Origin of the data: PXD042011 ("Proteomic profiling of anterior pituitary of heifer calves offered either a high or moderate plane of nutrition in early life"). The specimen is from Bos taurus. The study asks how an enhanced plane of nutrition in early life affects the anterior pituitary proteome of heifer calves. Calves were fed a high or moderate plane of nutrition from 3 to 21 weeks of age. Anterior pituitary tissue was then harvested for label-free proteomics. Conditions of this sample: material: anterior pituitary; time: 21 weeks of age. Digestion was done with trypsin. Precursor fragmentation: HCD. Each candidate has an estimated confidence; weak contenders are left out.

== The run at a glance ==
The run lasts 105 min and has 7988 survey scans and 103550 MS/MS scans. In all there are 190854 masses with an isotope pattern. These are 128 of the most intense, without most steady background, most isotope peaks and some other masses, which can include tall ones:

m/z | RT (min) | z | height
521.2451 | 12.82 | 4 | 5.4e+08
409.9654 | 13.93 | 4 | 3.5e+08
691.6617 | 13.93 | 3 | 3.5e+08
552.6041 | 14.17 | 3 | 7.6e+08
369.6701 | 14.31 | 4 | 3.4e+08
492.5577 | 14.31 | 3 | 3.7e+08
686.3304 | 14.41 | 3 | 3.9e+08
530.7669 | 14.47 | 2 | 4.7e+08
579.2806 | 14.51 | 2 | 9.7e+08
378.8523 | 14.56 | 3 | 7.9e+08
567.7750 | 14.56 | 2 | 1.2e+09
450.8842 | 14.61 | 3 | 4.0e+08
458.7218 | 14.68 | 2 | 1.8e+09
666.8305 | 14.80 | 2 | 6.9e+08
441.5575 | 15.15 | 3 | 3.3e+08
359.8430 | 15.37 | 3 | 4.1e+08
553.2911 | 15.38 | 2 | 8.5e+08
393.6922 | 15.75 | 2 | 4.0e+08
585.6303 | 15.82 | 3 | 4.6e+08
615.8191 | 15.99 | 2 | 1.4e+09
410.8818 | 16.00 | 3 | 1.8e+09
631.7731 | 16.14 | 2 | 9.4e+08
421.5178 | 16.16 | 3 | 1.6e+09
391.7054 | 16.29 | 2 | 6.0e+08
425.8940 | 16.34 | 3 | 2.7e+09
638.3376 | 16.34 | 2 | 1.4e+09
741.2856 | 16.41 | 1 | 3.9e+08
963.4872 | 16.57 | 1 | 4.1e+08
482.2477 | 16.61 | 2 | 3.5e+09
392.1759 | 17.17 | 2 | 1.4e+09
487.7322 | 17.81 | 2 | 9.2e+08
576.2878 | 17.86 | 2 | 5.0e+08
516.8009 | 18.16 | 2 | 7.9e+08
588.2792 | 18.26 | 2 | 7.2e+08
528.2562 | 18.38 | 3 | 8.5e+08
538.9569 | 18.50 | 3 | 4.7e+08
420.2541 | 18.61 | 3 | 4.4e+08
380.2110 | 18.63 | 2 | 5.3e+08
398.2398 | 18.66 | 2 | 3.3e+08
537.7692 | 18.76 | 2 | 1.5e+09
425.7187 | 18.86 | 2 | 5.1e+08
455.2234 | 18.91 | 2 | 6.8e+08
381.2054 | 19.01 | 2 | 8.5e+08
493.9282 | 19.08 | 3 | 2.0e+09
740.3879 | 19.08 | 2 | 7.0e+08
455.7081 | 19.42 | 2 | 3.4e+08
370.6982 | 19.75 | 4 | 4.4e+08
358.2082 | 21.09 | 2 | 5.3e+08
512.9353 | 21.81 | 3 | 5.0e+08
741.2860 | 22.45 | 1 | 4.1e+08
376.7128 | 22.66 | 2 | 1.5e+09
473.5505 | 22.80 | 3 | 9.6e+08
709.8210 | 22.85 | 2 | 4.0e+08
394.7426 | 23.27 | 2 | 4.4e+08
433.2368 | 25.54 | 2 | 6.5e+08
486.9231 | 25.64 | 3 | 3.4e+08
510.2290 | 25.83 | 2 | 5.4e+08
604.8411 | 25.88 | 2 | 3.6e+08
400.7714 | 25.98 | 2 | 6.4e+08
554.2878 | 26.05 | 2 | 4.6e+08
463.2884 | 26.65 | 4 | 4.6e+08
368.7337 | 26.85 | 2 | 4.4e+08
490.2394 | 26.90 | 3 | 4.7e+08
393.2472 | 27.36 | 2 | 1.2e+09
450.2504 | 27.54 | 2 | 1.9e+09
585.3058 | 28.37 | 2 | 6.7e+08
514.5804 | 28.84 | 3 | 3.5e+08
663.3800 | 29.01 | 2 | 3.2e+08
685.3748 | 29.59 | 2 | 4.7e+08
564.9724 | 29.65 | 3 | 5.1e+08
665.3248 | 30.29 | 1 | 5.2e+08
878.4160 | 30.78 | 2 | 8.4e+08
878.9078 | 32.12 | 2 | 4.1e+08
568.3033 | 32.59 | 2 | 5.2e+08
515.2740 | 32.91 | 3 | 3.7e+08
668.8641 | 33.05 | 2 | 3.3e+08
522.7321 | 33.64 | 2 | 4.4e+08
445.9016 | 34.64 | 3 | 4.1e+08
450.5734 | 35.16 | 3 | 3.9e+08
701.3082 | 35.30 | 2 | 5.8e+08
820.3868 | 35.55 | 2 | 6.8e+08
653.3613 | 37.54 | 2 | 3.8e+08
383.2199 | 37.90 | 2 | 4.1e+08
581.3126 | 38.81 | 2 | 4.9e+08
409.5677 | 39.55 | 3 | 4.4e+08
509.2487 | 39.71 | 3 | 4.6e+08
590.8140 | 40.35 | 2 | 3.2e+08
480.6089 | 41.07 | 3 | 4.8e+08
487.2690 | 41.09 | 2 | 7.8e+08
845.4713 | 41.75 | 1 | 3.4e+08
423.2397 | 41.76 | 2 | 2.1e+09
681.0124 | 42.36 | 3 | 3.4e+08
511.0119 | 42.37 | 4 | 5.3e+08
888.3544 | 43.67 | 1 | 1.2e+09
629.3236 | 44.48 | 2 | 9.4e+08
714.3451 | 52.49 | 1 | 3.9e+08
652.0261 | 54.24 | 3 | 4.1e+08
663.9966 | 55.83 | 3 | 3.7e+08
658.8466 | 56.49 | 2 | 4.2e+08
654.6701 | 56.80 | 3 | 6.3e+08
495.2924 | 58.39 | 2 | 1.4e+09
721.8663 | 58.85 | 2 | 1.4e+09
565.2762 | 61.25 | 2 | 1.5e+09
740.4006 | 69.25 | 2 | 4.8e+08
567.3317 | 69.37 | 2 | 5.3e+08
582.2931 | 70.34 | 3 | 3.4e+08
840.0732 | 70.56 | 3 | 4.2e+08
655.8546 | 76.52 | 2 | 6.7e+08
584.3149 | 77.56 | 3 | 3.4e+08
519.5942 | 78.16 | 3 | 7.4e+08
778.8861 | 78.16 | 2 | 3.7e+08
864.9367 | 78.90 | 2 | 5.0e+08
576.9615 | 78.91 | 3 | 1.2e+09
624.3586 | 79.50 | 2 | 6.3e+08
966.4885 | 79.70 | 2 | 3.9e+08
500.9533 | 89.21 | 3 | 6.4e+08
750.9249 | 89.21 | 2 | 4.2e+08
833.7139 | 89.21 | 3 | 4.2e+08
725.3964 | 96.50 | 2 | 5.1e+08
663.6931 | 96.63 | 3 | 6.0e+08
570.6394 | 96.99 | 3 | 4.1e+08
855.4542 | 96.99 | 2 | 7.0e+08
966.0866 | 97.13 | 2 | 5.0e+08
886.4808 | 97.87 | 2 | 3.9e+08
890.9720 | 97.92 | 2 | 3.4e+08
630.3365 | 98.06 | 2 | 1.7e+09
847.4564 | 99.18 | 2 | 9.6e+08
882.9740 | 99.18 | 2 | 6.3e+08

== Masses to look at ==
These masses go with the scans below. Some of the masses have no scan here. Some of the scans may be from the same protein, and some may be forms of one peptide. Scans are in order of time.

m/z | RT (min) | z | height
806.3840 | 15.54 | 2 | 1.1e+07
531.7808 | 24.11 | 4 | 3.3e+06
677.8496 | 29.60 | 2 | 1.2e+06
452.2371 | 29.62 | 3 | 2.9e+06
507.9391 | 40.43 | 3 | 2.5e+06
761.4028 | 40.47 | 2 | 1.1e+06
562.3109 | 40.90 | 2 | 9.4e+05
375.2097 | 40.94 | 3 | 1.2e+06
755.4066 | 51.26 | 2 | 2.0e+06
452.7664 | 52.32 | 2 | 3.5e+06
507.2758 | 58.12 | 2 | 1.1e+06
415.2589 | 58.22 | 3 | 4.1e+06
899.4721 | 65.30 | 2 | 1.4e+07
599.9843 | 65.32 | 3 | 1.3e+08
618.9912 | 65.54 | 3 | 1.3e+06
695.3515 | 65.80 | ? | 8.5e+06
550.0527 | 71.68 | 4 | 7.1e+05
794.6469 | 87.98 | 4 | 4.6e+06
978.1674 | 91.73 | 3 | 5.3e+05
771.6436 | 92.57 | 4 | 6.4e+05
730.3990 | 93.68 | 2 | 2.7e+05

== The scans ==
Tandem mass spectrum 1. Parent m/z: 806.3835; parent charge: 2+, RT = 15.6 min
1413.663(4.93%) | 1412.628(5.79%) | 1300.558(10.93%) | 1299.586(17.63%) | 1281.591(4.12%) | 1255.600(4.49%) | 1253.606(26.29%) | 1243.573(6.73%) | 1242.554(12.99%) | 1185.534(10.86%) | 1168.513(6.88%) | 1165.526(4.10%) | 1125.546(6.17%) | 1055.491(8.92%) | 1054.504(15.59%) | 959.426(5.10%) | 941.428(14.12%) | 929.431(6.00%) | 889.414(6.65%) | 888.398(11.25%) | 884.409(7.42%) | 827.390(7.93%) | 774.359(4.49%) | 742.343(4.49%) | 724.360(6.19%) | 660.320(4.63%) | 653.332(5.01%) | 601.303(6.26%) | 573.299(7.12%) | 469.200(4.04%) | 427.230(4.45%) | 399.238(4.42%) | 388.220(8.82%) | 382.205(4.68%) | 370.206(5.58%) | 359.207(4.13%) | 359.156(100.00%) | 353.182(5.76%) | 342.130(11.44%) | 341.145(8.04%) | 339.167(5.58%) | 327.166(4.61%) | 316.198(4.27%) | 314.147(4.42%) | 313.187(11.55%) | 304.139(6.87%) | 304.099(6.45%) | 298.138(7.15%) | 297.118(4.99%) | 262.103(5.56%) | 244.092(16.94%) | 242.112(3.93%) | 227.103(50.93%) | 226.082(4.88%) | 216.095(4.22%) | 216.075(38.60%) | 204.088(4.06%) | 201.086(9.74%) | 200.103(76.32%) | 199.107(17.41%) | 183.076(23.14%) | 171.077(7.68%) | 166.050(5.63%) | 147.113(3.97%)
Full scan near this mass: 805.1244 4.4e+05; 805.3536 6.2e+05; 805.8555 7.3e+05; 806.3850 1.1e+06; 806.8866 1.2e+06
Top hit: AQLGGPEAGKSEQPEN 99%
Explained peaks:
m/z 262.103: y2
m/z 359.156: y3
m/z 888.398: y8
m/z 959.426: y9
m/z 1185.534: y11
m/z 1242.554: y12
m/z 1299.586: y13
m/z 200.103: b2
m/z 313.187: b3
m/z 370.206: b4
m/z 427.230: b5
m/z 653.332: b7
m/z 724.360: b8
m/z 1125.546: b12
m/z 1253.606: b13
m/z 244.092: y2-H2O
m/z 341.145: y3-H2O
m/z 342.130: y3-NH3
m/z 469.200: y4-H2O
m/z 941.428: y9-H2O
m/z 1168.513: y11-NH3
m/z 183.076: b2-NH3
m/z 353.182: b4-NH3
m/z 199.107: int(PE-CO)
m/z 201.086: int(EA)
m/z 227.103: int(PE)
m/z 298.138: int(PEA)

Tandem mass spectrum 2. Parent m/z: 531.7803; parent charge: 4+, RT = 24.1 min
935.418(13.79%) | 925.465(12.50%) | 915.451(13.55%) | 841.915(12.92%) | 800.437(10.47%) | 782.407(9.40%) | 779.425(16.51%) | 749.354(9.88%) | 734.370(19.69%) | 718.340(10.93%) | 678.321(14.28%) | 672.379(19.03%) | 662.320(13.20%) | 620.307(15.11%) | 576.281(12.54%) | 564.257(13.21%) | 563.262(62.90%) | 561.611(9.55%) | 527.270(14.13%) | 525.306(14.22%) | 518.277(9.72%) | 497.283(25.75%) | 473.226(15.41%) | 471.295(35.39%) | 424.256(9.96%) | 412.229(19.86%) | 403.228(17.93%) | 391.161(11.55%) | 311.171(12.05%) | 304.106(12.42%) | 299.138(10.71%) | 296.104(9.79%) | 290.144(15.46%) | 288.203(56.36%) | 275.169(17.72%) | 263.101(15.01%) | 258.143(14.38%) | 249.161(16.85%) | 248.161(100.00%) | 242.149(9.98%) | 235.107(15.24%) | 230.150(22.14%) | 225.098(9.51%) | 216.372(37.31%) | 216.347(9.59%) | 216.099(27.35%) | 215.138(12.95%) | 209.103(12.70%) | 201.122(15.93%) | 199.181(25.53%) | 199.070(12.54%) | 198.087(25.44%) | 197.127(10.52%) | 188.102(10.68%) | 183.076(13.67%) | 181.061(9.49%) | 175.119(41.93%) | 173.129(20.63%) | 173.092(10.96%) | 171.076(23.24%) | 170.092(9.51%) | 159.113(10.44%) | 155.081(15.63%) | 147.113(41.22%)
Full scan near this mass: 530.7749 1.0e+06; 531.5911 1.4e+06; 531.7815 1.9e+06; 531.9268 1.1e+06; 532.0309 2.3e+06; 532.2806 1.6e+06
Top hit: QSLLSQSHAHQQFLRDTK 90%
Explained peaks:
m/z 147.113: y1
m/z 248.161: y2
m/z 779.425: y6
m/z 518.277: y8++
m/z 734.370: y12++
m/z 841.915: y14++
m/z 561.611: y14+++
m/z 216.099: b2
m/z 230.150: y2-H2O
m/z 173.092: y3-H2O++
m/z 198.087: b2-H2O
m/z 199.070: b2-NH3
m/z 311.171: b3-H2O
m/z 424.256: b4-H2O
m/z 188.102: a2
m/z 527.270: p-H2O++++

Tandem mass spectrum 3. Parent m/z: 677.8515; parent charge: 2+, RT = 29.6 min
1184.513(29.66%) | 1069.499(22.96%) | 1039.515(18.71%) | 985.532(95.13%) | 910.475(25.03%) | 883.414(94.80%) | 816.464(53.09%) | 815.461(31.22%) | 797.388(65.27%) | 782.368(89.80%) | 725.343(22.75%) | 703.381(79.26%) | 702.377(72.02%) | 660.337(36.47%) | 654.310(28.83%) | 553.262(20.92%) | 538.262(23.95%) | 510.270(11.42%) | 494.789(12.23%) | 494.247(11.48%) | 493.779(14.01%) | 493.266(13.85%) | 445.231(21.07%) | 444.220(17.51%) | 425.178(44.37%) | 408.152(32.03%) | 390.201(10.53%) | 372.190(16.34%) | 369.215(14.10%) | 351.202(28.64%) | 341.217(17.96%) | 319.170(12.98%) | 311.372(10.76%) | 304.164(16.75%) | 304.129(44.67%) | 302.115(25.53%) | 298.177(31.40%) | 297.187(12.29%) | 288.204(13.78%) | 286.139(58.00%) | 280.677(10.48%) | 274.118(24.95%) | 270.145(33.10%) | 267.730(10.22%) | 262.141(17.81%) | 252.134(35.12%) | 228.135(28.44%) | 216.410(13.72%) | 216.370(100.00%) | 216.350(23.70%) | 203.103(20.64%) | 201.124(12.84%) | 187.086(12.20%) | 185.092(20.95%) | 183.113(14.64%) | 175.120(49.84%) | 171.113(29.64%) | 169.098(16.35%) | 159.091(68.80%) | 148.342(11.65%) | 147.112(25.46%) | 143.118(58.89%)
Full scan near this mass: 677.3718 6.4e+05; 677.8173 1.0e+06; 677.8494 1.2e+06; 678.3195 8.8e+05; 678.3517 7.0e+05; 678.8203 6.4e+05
Top hit: TTLEIHNIEER 99%
Explained peaks:
m/z 175.120: y1
m/z 304.164: y2
m/z 660.337: y5
m/z 797.388: y6
m/z 910.475: y7
m/z 1039.515: y8
m/z 203.103: b2
m/z 445.231: b4
m/z 390.201: y6-H2O++
m/z 185.092: b2-H2O
m/z 298.177: b3-H2O
Further peaks fit a co-eluting peptide: VADWTGATYQDK (2+, m/z 677.82): y1 147.112, b2 171.113, y2 262.141, b3 286.139, y4 553.262, y5 654.310, y7 782.368, y8 883.414, y9 1069.499

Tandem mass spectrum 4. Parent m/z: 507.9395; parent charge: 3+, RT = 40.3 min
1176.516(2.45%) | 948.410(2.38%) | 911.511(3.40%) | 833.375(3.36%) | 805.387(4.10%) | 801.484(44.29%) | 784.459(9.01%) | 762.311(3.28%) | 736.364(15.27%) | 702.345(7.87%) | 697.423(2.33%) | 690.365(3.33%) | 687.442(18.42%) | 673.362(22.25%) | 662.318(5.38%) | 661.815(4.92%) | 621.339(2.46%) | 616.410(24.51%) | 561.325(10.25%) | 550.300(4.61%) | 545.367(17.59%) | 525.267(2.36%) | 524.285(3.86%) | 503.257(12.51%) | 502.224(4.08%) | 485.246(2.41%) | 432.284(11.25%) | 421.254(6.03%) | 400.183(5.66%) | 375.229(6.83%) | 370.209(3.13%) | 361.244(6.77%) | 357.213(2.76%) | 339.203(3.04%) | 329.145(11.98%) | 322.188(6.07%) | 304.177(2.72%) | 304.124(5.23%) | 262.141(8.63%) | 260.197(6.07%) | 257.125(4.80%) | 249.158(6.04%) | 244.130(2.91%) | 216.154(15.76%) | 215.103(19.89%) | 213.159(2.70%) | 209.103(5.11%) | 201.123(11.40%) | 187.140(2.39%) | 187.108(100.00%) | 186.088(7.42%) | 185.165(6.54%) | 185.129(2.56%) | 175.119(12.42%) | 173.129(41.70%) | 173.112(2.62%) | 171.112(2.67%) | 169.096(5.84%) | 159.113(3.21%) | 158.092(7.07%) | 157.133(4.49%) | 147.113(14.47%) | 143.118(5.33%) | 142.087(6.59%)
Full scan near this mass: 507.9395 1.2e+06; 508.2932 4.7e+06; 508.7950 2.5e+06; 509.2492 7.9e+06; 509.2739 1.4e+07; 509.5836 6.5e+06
Top hit: HALVEADIGIQAER 99%
Explained peaks:
m/z 175.119: y1
m/z 503.257: y4
m/z 673.362: y6
m/z 209.103: b2
m/z 322.188: b3
m/z 421.254: b4
m/z 550.300: b5
m/z 621.339: b6
m/z 736.364: b7
m/z 158.092: y1-NH3
m/z 485.246: y4-H2O
m/z 304.177: b3-H2O

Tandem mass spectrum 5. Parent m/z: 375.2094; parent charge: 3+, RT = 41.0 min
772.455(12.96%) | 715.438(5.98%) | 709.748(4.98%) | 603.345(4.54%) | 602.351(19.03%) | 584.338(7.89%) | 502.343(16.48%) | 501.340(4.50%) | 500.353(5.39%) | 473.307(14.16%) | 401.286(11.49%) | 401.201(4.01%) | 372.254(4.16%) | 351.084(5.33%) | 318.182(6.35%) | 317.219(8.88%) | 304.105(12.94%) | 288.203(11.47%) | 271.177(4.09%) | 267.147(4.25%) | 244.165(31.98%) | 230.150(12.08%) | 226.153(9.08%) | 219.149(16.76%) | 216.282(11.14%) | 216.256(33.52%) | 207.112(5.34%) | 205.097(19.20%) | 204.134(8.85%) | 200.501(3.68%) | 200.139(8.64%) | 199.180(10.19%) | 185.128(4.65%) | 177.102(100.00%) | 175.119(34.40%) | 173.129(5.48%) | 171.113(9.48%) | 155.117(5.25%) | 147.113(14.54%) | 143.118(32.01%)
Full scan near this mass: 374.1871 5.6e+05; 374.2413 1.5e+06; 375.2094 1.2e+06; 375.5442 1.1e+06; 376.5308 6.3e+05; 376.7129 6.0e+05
Top hit: GFFGLETKPK 99%
Explained peaks:
m/z 147.113: y1
m/z 244.165: y2
m/z 473.307: y4
m/z 602.351: y5
m/z 715.438: y6
m/z 772.455: y7
m/z 205.097: b2
m/z 226.153: y2-H2O
m/z 584.338: y5-H2O
m/z 177.102: a2
m/z 143.118: int(GL-CO)
m/z 171.113: int(GL)
m/z 230.150: int(TK)
m/z 318.182: int(FGL)
m/z 401.201: int(GLET)

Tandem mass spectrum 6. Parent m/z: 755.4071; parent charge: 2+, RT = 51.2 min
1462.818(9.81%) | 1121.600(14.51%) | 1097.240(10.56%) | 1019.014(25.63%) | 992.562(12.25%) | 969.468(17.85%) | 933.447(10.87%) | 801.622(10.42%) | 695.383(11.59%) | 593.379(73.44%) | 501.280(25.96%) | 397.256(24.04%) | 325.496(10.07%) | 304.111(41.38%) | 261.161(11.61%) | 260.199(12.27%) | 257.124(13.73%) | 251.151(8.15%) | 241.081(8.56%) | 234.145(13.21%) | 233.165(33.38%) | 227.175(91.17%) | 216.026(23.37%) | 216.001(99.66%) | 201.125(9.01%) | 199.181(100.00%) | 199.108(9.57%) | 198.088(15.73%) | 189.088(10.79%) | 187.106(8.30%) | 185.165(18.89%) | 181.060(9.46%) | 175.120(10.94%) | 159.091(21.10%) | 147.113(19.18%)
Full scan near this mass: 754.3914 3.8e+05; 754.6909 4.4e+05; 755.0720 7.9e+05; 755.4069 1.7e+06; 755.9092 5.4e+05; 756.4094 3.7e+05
Top hit: LFQEDNGLPVHLK 50%; LFQEDNGIPVHLK 50%
Leucine and isoleucine cannot be told apart here.
Explained peaks (first sequence):
m/z 147.113: y1
m/z 260.199: y2
m/z 397.256: y3
m/z 593.379: y5
m/z 992.562: y9
m/z 1121.600: y10
m/z 261.161: b2
m/z 233.165: a2

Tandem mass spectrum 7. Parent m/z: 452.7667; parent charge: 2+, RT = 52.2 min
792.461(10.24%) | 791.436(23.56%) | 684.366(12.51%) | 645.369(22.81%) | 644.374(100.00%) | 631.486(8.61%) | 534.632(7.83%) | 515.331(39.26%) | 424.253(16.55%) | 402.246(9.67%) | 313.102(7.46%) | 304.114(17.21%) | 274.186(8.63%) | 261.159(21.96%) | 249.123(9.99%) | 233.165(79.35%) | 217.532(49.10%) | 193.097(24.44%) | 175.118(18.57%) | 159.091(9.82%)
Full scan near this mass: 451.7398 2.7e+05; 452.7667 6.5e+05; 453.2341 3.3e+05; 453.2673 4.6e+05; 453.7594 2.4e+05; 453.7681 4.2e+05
Top hit: LFEIQRV 99%
Explained peaks:
m/z 274.186: y2
m/z 402.246: y3
m/z 515.331: y4
m/z 644.374: y5
m/z 791.436: y6
m/z 261.159: b2
m/z 233.165: a2

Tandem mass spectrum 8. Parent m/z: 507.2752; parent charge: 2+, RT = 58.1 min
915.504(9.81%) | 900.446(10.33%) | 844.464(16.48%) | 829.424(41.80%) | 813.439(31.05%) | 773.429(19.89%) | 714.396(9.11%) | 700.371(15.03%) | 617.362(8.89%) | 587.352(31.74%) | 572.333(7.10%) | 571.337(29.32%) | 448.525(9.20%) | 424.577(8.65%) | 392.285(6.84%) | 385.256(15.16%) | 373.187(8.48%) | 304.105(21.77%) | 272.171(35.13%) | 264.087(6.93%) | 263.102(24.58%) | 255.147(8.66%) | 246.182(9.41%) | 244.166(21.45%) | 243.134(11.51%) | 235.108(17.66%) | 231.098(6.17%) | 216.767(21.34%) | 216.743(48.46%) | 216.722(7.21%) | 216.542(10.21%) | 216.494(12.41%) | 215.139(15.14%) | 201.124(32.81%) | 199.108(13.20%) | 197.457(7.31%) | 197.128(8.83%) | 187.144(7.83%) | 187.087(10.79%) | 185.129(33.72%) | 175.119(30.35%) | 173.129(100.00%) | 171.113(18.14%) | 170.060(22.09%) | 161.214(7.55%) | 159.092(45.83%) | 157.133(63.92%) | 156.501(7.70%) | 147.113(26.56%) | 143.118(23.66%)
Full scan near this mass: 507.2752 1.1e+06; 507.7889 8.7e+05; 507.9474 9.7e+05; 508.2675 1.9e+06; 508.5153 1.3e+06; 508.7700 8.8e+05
Top hit: ALEEWLPR 99%
Explained peaks:
m/z 175.119: y1
m/z 272.171: y2
m/z 385.256: y3
m/z 571.337: y4
m/z 700.371: y5
m/z 829.424: y6
m/z 185.129: b2
m/z 255.147: y2-NH3
m/z 157.133: a2
m/z 159.092: W immonium

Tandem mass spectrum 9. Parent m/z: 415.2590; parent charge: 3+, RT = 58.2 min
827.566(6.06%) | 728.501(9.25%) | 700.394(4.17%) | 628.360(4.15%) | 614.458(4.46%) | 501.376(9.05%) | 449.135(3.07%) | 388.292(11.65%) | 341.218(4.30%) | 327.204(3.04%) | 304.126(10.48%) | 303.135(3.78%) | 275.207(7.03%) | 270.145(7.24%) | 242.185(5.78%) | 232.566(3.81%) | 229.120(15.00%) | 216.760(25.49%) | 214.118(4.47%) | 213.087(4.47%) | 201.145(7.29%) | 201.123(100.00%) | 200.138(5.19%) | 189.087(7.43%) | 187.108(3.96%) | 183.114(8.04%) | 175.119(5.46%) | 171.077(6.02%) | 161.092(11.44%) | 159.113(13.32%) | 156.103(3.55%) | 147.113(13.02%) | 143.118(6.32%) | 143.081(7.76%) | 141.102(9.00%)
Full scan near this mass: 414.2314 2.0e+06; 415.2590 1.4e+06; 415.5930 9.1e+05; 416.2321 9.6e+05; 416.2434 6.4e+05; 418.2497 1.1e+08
Top hit: DLTSVNILLKK 99%
Explained peaks:
m/z 147.113: y1
m/z 275.207: y2
m/z 388.292: y3
m/z 501.376: y4
m/z 614.458: y5
m/z 728.501: y6
m/z 827.566: y7
m/z 229.120: b2
m/z 201.123: a2
m/z 159.113: int(SV-CO)
m/z 161.092: int(TS-CO)
m/z 171.077: int(TS-H2O)
m/z 187.108: int(SV)
m/z 189.087: int(TS)
m/z 214.118: int(VN)
m/z 242.185: int(LK)
m/z 327.204: int(VNI)
m/z 341.218: int(NIL)

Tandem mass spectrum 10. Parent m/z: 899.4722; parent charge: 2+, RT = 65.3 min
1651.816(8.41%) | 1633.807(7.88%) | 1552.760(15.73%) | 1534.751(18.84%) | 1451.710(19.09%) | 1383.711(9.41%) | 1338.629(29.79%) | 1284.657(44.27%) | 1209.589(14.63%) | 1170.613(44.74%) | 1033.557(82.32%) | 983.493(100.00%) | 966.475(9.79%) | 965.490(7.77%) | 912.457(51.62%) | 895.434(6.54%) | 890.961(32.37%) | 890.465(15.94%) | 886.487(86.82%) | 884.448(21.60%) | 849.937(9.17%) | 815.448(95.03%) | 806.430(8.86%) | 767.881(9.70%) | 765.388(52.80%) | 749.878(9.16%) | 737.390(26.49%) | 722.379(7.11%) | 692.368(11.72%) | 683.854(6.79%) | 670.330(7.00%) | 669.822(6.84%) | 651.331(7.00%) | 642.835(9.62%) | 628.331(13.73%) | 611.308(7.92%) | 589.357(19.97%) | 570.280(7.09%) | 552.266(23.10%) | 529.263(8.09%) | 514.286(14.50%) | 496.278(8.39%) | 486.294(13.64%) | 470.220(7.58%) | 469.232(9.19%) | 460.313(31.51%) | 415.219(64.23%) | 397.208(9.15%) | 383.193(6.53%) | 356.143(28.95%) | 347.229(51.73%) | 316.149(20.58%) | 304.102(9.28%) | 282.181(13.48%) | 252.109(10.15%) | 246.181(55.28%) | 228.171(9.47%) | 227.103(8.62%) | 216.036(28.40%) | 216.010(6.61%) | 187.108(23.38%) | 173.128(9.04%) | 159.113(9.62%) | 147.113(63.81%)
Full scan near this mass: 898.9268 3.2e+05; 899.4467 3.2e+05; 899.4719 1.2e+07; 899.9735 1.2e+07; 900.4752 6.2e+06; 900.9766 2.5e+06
Top hit: VSLDVNHFAPEELTVK 99%
Explained peaks:
m/z 147.113: y1
m/z 246.181: y2
m/z 347.229: y3
m/z 460.313: y4
m/z 589.357: y5
m/z 815.448: y7
m/z 886.487: y8
m/z 1033.557: y9
m/z 1170.613: y10
m/z 1284.657: y11
m/z 642.835: y11++
m/z 692.368: y12++
m/z 749.878: y13++
m/z 849.937: y15++
m/z 187.108: b2
m/z 415.219: b4
m/z 514.286: b5
m/z 628.331: b6
m/z 765.388: b7
m/z 912.457: b8
m/z 983.493: b9
m/z 1209.589: b11
m/z 1338.629: b12
m/z 669.822: b12++
m/z 1451.710: b13
m/z 1552.760: b14
m/z 228.171: y2-H2O
m/z 683.854: y12-NH3++
m/z 282.181: b3-H2O
m/z 397.208: b4-H2O
m/z 496.278: b5-H2O
m/z 611.308: b6-NH3
m/z 895.434: b8-NH3
m/z 965.490: b9-H2O
m/z 966.475: b9-NH3
m/z 1534.751: b14-H2O
m/z 767.881: b14-H2O++
m/z 1633.807: b15-H2O
m/z 159.113: a2
m/z 486.294: a5
m/z 737.390: a7
m/z 890.465: p-H2O++
m/z 890.961: p-NH3++
m/z 227.103: int(PE)
m/z 252.109: int(NH)
m/z 316.149: int(SLD)
m/z 356.143: int(PEE)
m/z 469.232: int(PEEL)
m/z 570.280: int(PEELT)

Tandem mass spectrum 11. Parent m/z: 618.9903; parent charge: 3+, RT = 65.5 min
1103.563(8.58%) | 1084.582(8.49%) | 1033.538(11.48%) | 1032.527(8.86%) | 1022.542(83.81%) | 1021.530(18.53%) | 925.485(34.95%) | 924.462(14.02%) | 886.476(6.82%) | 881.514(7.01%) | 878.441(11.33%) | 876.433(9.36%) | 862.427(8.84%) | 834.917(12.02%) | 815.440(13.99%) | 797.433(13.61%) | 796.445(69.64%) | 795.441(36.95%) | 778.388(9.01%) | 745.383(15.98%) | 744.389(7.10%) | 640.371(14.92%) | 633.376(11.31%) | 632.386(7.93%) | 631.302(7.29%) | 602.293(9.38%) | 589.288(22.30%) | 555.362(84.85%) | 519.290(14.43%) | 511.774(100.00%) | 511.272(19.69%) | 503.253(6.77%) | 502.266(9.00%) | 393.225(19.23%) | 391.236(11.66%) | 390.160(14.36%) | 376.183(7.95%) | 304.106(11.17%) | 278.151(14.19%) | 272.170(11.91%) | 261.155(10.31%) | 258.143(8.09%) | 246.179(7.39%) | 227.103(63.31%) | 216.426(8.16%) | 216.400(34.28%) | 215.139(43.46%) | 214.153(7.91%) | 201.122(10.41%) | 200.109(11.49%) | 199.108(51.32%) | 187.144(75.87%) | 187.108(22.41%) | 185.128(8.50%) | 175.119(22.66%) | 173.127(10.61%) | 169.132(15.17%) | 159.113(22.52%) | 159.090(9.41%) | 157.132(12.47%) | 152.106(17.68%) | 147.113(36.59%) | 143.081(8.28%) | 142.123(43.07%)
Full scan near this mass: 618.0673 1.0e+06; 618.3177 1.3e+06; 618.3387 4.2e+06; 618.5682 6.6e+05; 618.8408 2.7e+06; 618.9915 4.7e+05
Top hit: VSLDVNH(+57.02)FAPEELTVK 35%; something else 65%
Explained peaks:
m/z 147.113: y1
m/z 246.179: y2
m/z 815.440: y7
m/z 886.476: y8
m/z 1033.538: y9
m/z 778.388: y13++
m/z 834.917: y14++
m/z 878.441: y15++
m/z 187.108: b2
m/z 797.433: y7-H2O
m/z 159.113: a2

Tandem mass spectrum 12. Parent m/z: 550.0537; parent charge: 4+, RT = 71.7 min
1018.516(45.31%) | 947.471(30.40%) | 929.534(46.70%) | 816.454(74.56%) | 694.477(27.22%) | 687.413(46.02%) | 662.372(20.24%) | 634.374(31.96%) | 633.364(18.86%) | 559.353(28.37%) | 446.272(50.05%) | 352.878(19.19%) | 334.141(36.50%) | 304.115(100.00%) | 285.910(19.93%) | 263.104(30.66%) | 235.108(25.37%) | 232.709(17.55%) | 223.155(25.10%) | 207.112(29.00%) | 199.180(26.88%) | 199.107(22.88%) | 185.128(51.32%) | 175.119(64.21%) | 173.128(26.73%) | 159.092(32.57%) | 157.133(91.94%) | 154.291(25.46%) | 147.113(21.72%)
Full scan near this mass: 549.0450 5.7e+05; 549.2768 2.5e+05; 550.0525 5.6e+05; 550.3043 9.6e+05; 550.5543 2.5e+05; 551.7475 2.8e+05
Top hit: IAYIREQWAHLEQLSAIR 90%
Explained peaks:
m/z 175.119: y1
m/z 446.272: y4
m/z 559.353: y5
m/z 687.413: y6
m/z 816.454: y7
m/z 929.534: y8
m/z 185.128: b2
m/z 157.133: a2
m/z 207.112: int(AY-CO)
m/z 235.108: int(AY)
m/z 159.092: W immonium

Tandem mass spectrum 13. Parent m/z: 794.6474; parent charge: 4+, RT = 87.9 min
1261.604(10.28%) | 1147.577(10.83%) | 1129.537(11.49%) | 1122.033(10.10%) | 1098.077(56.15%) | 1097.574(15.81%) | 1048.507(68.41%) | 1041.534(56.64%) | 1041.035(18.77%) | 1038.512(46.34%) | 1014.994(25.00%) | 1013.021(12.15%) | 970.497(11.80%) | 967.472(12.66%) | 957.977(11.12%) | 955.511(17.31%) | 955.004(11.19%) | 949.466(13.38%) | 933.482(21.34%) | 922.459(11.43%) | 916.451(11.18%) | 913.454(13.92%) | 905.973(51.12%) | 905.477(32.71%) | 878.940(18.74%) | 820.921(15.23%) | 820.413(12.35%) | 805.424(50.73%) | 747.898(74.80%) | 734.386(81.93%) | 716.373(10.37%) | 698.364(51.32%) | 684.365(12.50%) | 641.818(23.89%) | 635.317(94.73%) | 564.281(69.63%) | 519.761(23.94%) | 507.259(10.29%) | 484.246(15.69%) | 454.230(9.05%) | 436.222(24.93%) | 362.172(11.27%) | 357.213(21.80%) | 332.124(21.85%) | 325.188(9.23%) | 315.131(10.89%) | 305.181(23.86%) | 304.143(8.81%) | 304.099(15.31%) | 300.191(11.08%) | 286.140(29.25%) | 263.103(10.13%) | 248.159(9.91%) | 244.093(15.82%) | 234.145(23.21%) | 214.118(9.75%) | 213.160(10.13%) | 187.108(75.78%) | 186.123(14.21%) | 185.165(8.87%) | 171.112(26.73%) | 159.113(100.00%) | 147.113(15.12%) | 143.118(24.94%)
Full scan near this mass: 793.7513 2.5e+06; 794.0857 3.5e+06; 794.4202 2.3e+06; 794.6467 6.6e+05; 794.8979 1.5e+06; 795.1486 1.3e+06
Top hit: RVSMELGGHAPFIVFDSANVDQAVAGAMASK 99%
Explained peaks:
m/z 147.113: y1
m/z 234.145: y2
m/z 305.181: y3
m/z 436.222: y4
m/z 507.259: y5
m/z 564.281: y6
m/z 635.317: y7
m/z 734.386: y8
m/z 805.424: y9
m/z 933.482: y10
m/z 1048.507: y11
m/z 1147.577: y12
m/z 1261.604: y13
m/z 716.373: b6
m/z 967.472: b9
m/z 484.246: b9++
m/z 1038.512: b10
m/z 519.761: b10++
m/z 641.818: b12++
m/z 698.364: b13++
m/z 747.898: b14++
m/z 878.940: b16++
m/z 922.459: b17++
m/z 957.977: b18++
m/z 1014.994: b19++
m/z 916.451: y10-NH3
m/z 949.466: b9-H2O
m/z 913.454: b17-H2O++
m/z 143.118: int(LG-CO)
m/z 159.113: int(VS-CO)
m/z 171.112: int(LG)
m/z 185.165: int(IV-CO)
m/z 186.123: int(NV-CO)
m/z 187.108: int(VS)
m/z 213.160: int(IV)
m/z 214.118: int(NV)
m/z 244.093: int(DQ)
m/z 263.103: int(FD)
m/z 315.131: int(DQA)
m/z 362.172: int(VFD)

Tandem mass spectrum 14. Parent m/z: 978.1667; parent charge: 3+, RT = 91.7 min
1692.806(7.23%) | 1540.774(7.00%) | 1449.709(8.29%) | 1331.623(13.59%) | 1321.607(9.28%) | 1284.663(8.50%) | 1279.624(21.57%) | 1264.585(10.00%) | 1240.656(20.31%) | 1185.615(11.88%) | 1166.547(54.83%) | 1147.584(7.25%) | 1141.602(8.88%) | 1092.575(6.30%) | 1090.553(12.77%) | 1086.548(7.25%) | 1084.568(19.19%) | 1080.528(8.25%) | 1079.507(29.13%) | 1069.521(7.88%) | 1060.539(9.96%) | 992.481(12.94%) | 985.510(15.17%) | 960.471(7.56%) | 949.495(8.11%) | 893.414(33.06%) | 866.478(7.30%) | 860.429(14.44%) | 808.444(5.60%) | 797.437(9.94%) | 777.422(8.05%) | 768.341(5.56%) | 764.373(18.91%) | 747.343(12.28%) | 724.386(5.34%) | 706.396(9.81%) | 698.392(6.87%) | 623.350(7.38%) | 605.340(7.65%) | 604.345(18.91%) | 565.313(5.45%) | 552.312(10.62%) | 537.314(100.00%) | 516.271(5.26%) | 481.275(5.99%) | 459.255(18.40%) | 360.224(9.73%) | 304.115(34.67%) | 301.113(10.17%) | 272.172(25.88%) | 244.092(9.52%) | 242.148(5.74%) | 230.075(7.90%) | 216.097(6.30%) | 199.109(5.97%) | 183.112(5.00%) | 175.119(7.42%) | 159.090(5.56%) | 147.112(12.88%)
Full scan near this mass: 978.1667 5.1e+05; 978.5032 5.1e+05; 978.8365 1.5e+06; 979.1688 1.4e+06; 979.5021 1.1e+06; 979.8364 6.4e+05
Top hit: VAERLEVGMVGVNEGLISSVEC(+57.02)PFGGVK 99%
Explained peaks:
m/z 147.112: y1
m/z 360.224: y4
m/z 604.345: y6
m/z 764.373: y7
m/z 893.414: y8
m/z 992.481: y9
m/z 1079.507: y10
m/z 1166.547: y11
m/z 1279.624: y12
m/z 1692.806: y16
m/z 698.392: b6
m/z 797.437: b7
m/z 985.510: b9
m/z 1084.568: b10
m/z 1141.602: b11
m/z 1240.656: b12
m/z 1540.774: b15
m/z 747.343: y7-NH3
m/z 552.312: b5-NH3
m/z 216.097: int(NE-CO)
m/z 244.092: int(NE)
m/z 301.113: int(NEG)

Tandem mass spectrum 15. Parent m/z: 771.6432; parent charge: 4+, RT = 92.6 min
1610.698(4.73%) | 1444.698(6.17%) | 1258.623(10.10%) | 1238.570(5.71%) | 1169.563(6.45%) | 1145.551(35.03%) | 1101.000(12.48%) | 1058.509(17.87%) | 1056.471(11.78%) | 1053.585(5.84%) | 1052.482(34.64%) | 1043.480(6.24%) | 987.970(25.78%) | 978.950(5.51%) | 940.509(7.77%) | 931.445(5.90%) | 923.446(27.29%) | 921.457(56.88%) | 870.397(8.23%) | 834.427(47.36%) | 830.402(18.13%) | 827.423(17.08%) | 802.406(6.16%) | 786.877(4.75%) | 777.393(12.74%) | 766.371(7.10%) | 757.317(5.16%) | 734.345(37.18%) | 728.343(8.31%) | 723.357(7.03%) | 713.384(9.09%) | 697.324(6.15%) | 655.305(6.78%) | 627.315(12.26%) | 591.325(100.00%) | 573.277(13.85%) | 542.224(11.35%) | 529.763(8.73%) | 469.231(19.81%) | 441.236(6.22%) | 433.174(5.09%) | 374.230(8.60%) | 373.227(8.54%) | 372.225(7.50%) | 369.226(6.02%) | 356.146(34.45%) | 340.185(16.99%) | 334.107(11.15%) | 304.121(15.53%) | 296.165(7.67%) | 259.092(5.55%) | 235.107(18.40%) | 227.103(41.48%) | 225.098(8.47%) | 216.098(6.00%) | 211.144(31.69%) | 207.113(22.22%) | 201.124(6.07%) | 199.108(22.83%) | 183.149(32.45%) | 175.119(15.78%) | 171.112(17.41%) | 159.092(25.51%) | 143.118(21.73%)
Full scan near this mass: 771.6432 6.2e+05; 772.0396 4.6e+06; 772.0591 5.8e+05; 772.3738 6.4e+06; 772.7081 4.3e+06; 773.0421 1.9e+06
Top hit: QAFGLPRLPEEWSQWLSHSGWPGYVR 90%
Explained peaks:
m/z 175.119: y1
m/z 591.325: y5
m/z 296.165: y5++
m/z 777.393: y6
m/z 834.427: y7
m/z 921.457: y8
m/z 1058.509: y9
m/z 529.763: y9++
m/z 1145.551: y10
m/z 573.277: y10++
m/z 1258.623: y11
m/z 1444.698: y12
m/z 786.877: y13++
m/z 830.402: y14++
m/z 923.446: y15++
m/z 987.970: y16++
m/z 1052.482: y17++
m/z 1101.000: y18++
m/z 734.345: y18+++
m/z 978.950: y16-H2O++
m/z 1043.480: y17-H2O++
m/z 143.118: int(GL-CO)
m/z 171.112: int(GL)
m/z 183.149: int(LP-CO)
m/z 199.108: int(PE-CO)
m/z 201.124: int(LS)
m/z 211.144: int(LP)
m/z 216.098: int(SQ)
m/z 225.098: int(SH)
m/z 227.103: int(PE)
m/z 259.092: int(EE)
m/z 340.185: int(LPE)
m/z 356.146: int(PEE)
m/z 469.231: int(LPEE)
m/z 542.224: int(PEEW)
m/z 757.317: int(PEEWSQ)
m/z 159.092: W immonium

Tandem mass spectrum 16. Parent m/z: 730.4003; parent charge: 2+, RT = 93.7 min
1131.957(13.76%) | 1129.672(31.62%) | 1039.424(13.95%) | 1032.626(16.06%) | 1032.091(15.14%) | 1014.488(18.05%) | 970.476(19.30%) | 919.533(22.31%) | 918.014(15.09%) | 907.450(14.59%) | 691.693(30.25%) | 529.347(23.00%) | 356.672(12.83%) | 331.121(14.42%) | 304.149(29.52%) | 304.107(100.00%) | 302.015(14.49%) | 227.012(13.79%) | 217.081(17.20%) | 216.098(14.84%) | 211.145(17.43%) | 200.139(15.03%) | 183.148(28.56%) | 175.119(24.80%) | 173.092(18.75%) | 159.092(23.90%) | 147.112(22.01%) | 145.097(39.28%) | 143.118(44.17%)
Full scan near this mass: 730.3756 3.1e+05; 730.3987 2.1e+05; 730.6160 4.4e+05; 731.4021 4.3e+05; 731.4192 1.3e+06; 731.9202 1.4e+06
Top hit: GGTDPLYNIGALLR 90%
Explained peaks:
m/z 175.119: y1
m/z 529.347: y5
m/z 919.533: y8
m/z 1032.626: y9
m/z 1129.672: y10
m/z 216.098: b3
m/z 331.121: b4
m/z 970.476: b10-H2O

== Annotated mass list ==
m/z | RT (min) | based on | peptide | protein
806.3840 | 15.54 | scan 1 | AQLGGPEAGKSEQPEN | HSPB1
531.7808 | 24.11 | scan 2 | QSLLSQSHAHQQFLRDTK | SPTBN1
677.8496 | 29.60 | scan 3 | TTLEIHNIEER | PTPN9
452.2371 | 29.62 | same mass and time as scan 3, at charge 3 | TTLEIHNIEER | PTPN9
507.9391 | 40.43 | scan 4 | HALVEADIGIQAER | SPTBN1
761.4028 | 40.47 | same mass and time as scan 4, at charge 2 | HALVEADIGIQAER | SPTBN1
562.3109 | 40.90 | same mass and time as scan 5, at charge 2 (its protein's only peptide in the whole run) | GFFGLETKPK | KIAA0513 (A0A3Q1MHA5) (rests on one peptide)
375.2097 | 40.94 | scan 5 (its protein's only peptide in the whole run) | GFFGLETKPK | KIAA0513 (A0A3Q1MHA5) (rests on one peptide)
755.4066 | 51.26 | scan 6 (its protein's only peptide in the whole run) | LFQEDNGLPVHLK (I or L uncertain) | COX7A1 (or a close relative) (rests on one peptide)
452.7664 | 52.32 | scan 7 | LFEIQRV | HID1
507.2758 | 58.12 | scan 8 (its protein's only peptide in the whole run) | ALEEWLPR | NTHL1 (rests on one peptide)
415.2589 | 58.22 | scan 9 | DLTSVNILLKK | SPTBN1
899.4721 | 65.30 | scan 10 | VSLDVNHFAPEELTVK | HSPB1
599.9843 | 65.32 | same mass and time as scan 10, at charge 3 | VSLDVNHFAPEELTVK | HSPB1
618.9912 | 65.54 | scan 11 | VSLDVNH(+57.02)FAPEELTVK (only a guess) | HSPB1, if the peptide is right
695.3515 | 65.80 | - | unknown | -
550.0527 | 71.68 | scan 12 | IAYIREQWAHLEQLSAIR | SPTBN1
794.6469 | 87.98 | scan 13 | RVSMELGGHAPFIVFDSANVDQAVAGAMASK | ALDH5A1
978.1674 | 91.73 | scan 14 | VAERLEVGMVGVNEGLISSVEC(+57.02)PFGGVK | ALDH5A1
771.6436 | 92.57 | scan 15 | QAFGLPRLPEEWSQWLSHSGWPGYVR | HSPB1
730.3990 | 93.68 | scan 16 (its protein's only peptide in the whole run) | GGTDPLYNIGALLR | SYBU (rests on one peptide)

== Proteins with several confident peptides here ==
- Scans 1, 10 and 15: 3 peptides of Heat shock protein beta-1 (HSPB1, Q3T149). These scans cover residues 32-57, 93-108 and 185-200 of its 201 residues. Scan 11 may belong here too.
- Scans 2, 4, 9 and 12: 4 peptides of Spectrin beta chain (SPTBN1, A0A3Q1MXU7). These scans cover residues 570-583, 719-736, 1162-1179 and 1411-1421 of its 2363 residues.
- Scans 13 and 14: 2 peptides of Succinate-semialdehyde dehydrogenase (ALDH5A1, A0AAA9TXM1). These scans cover residues 293-323 and 472-499 of its 526 residues.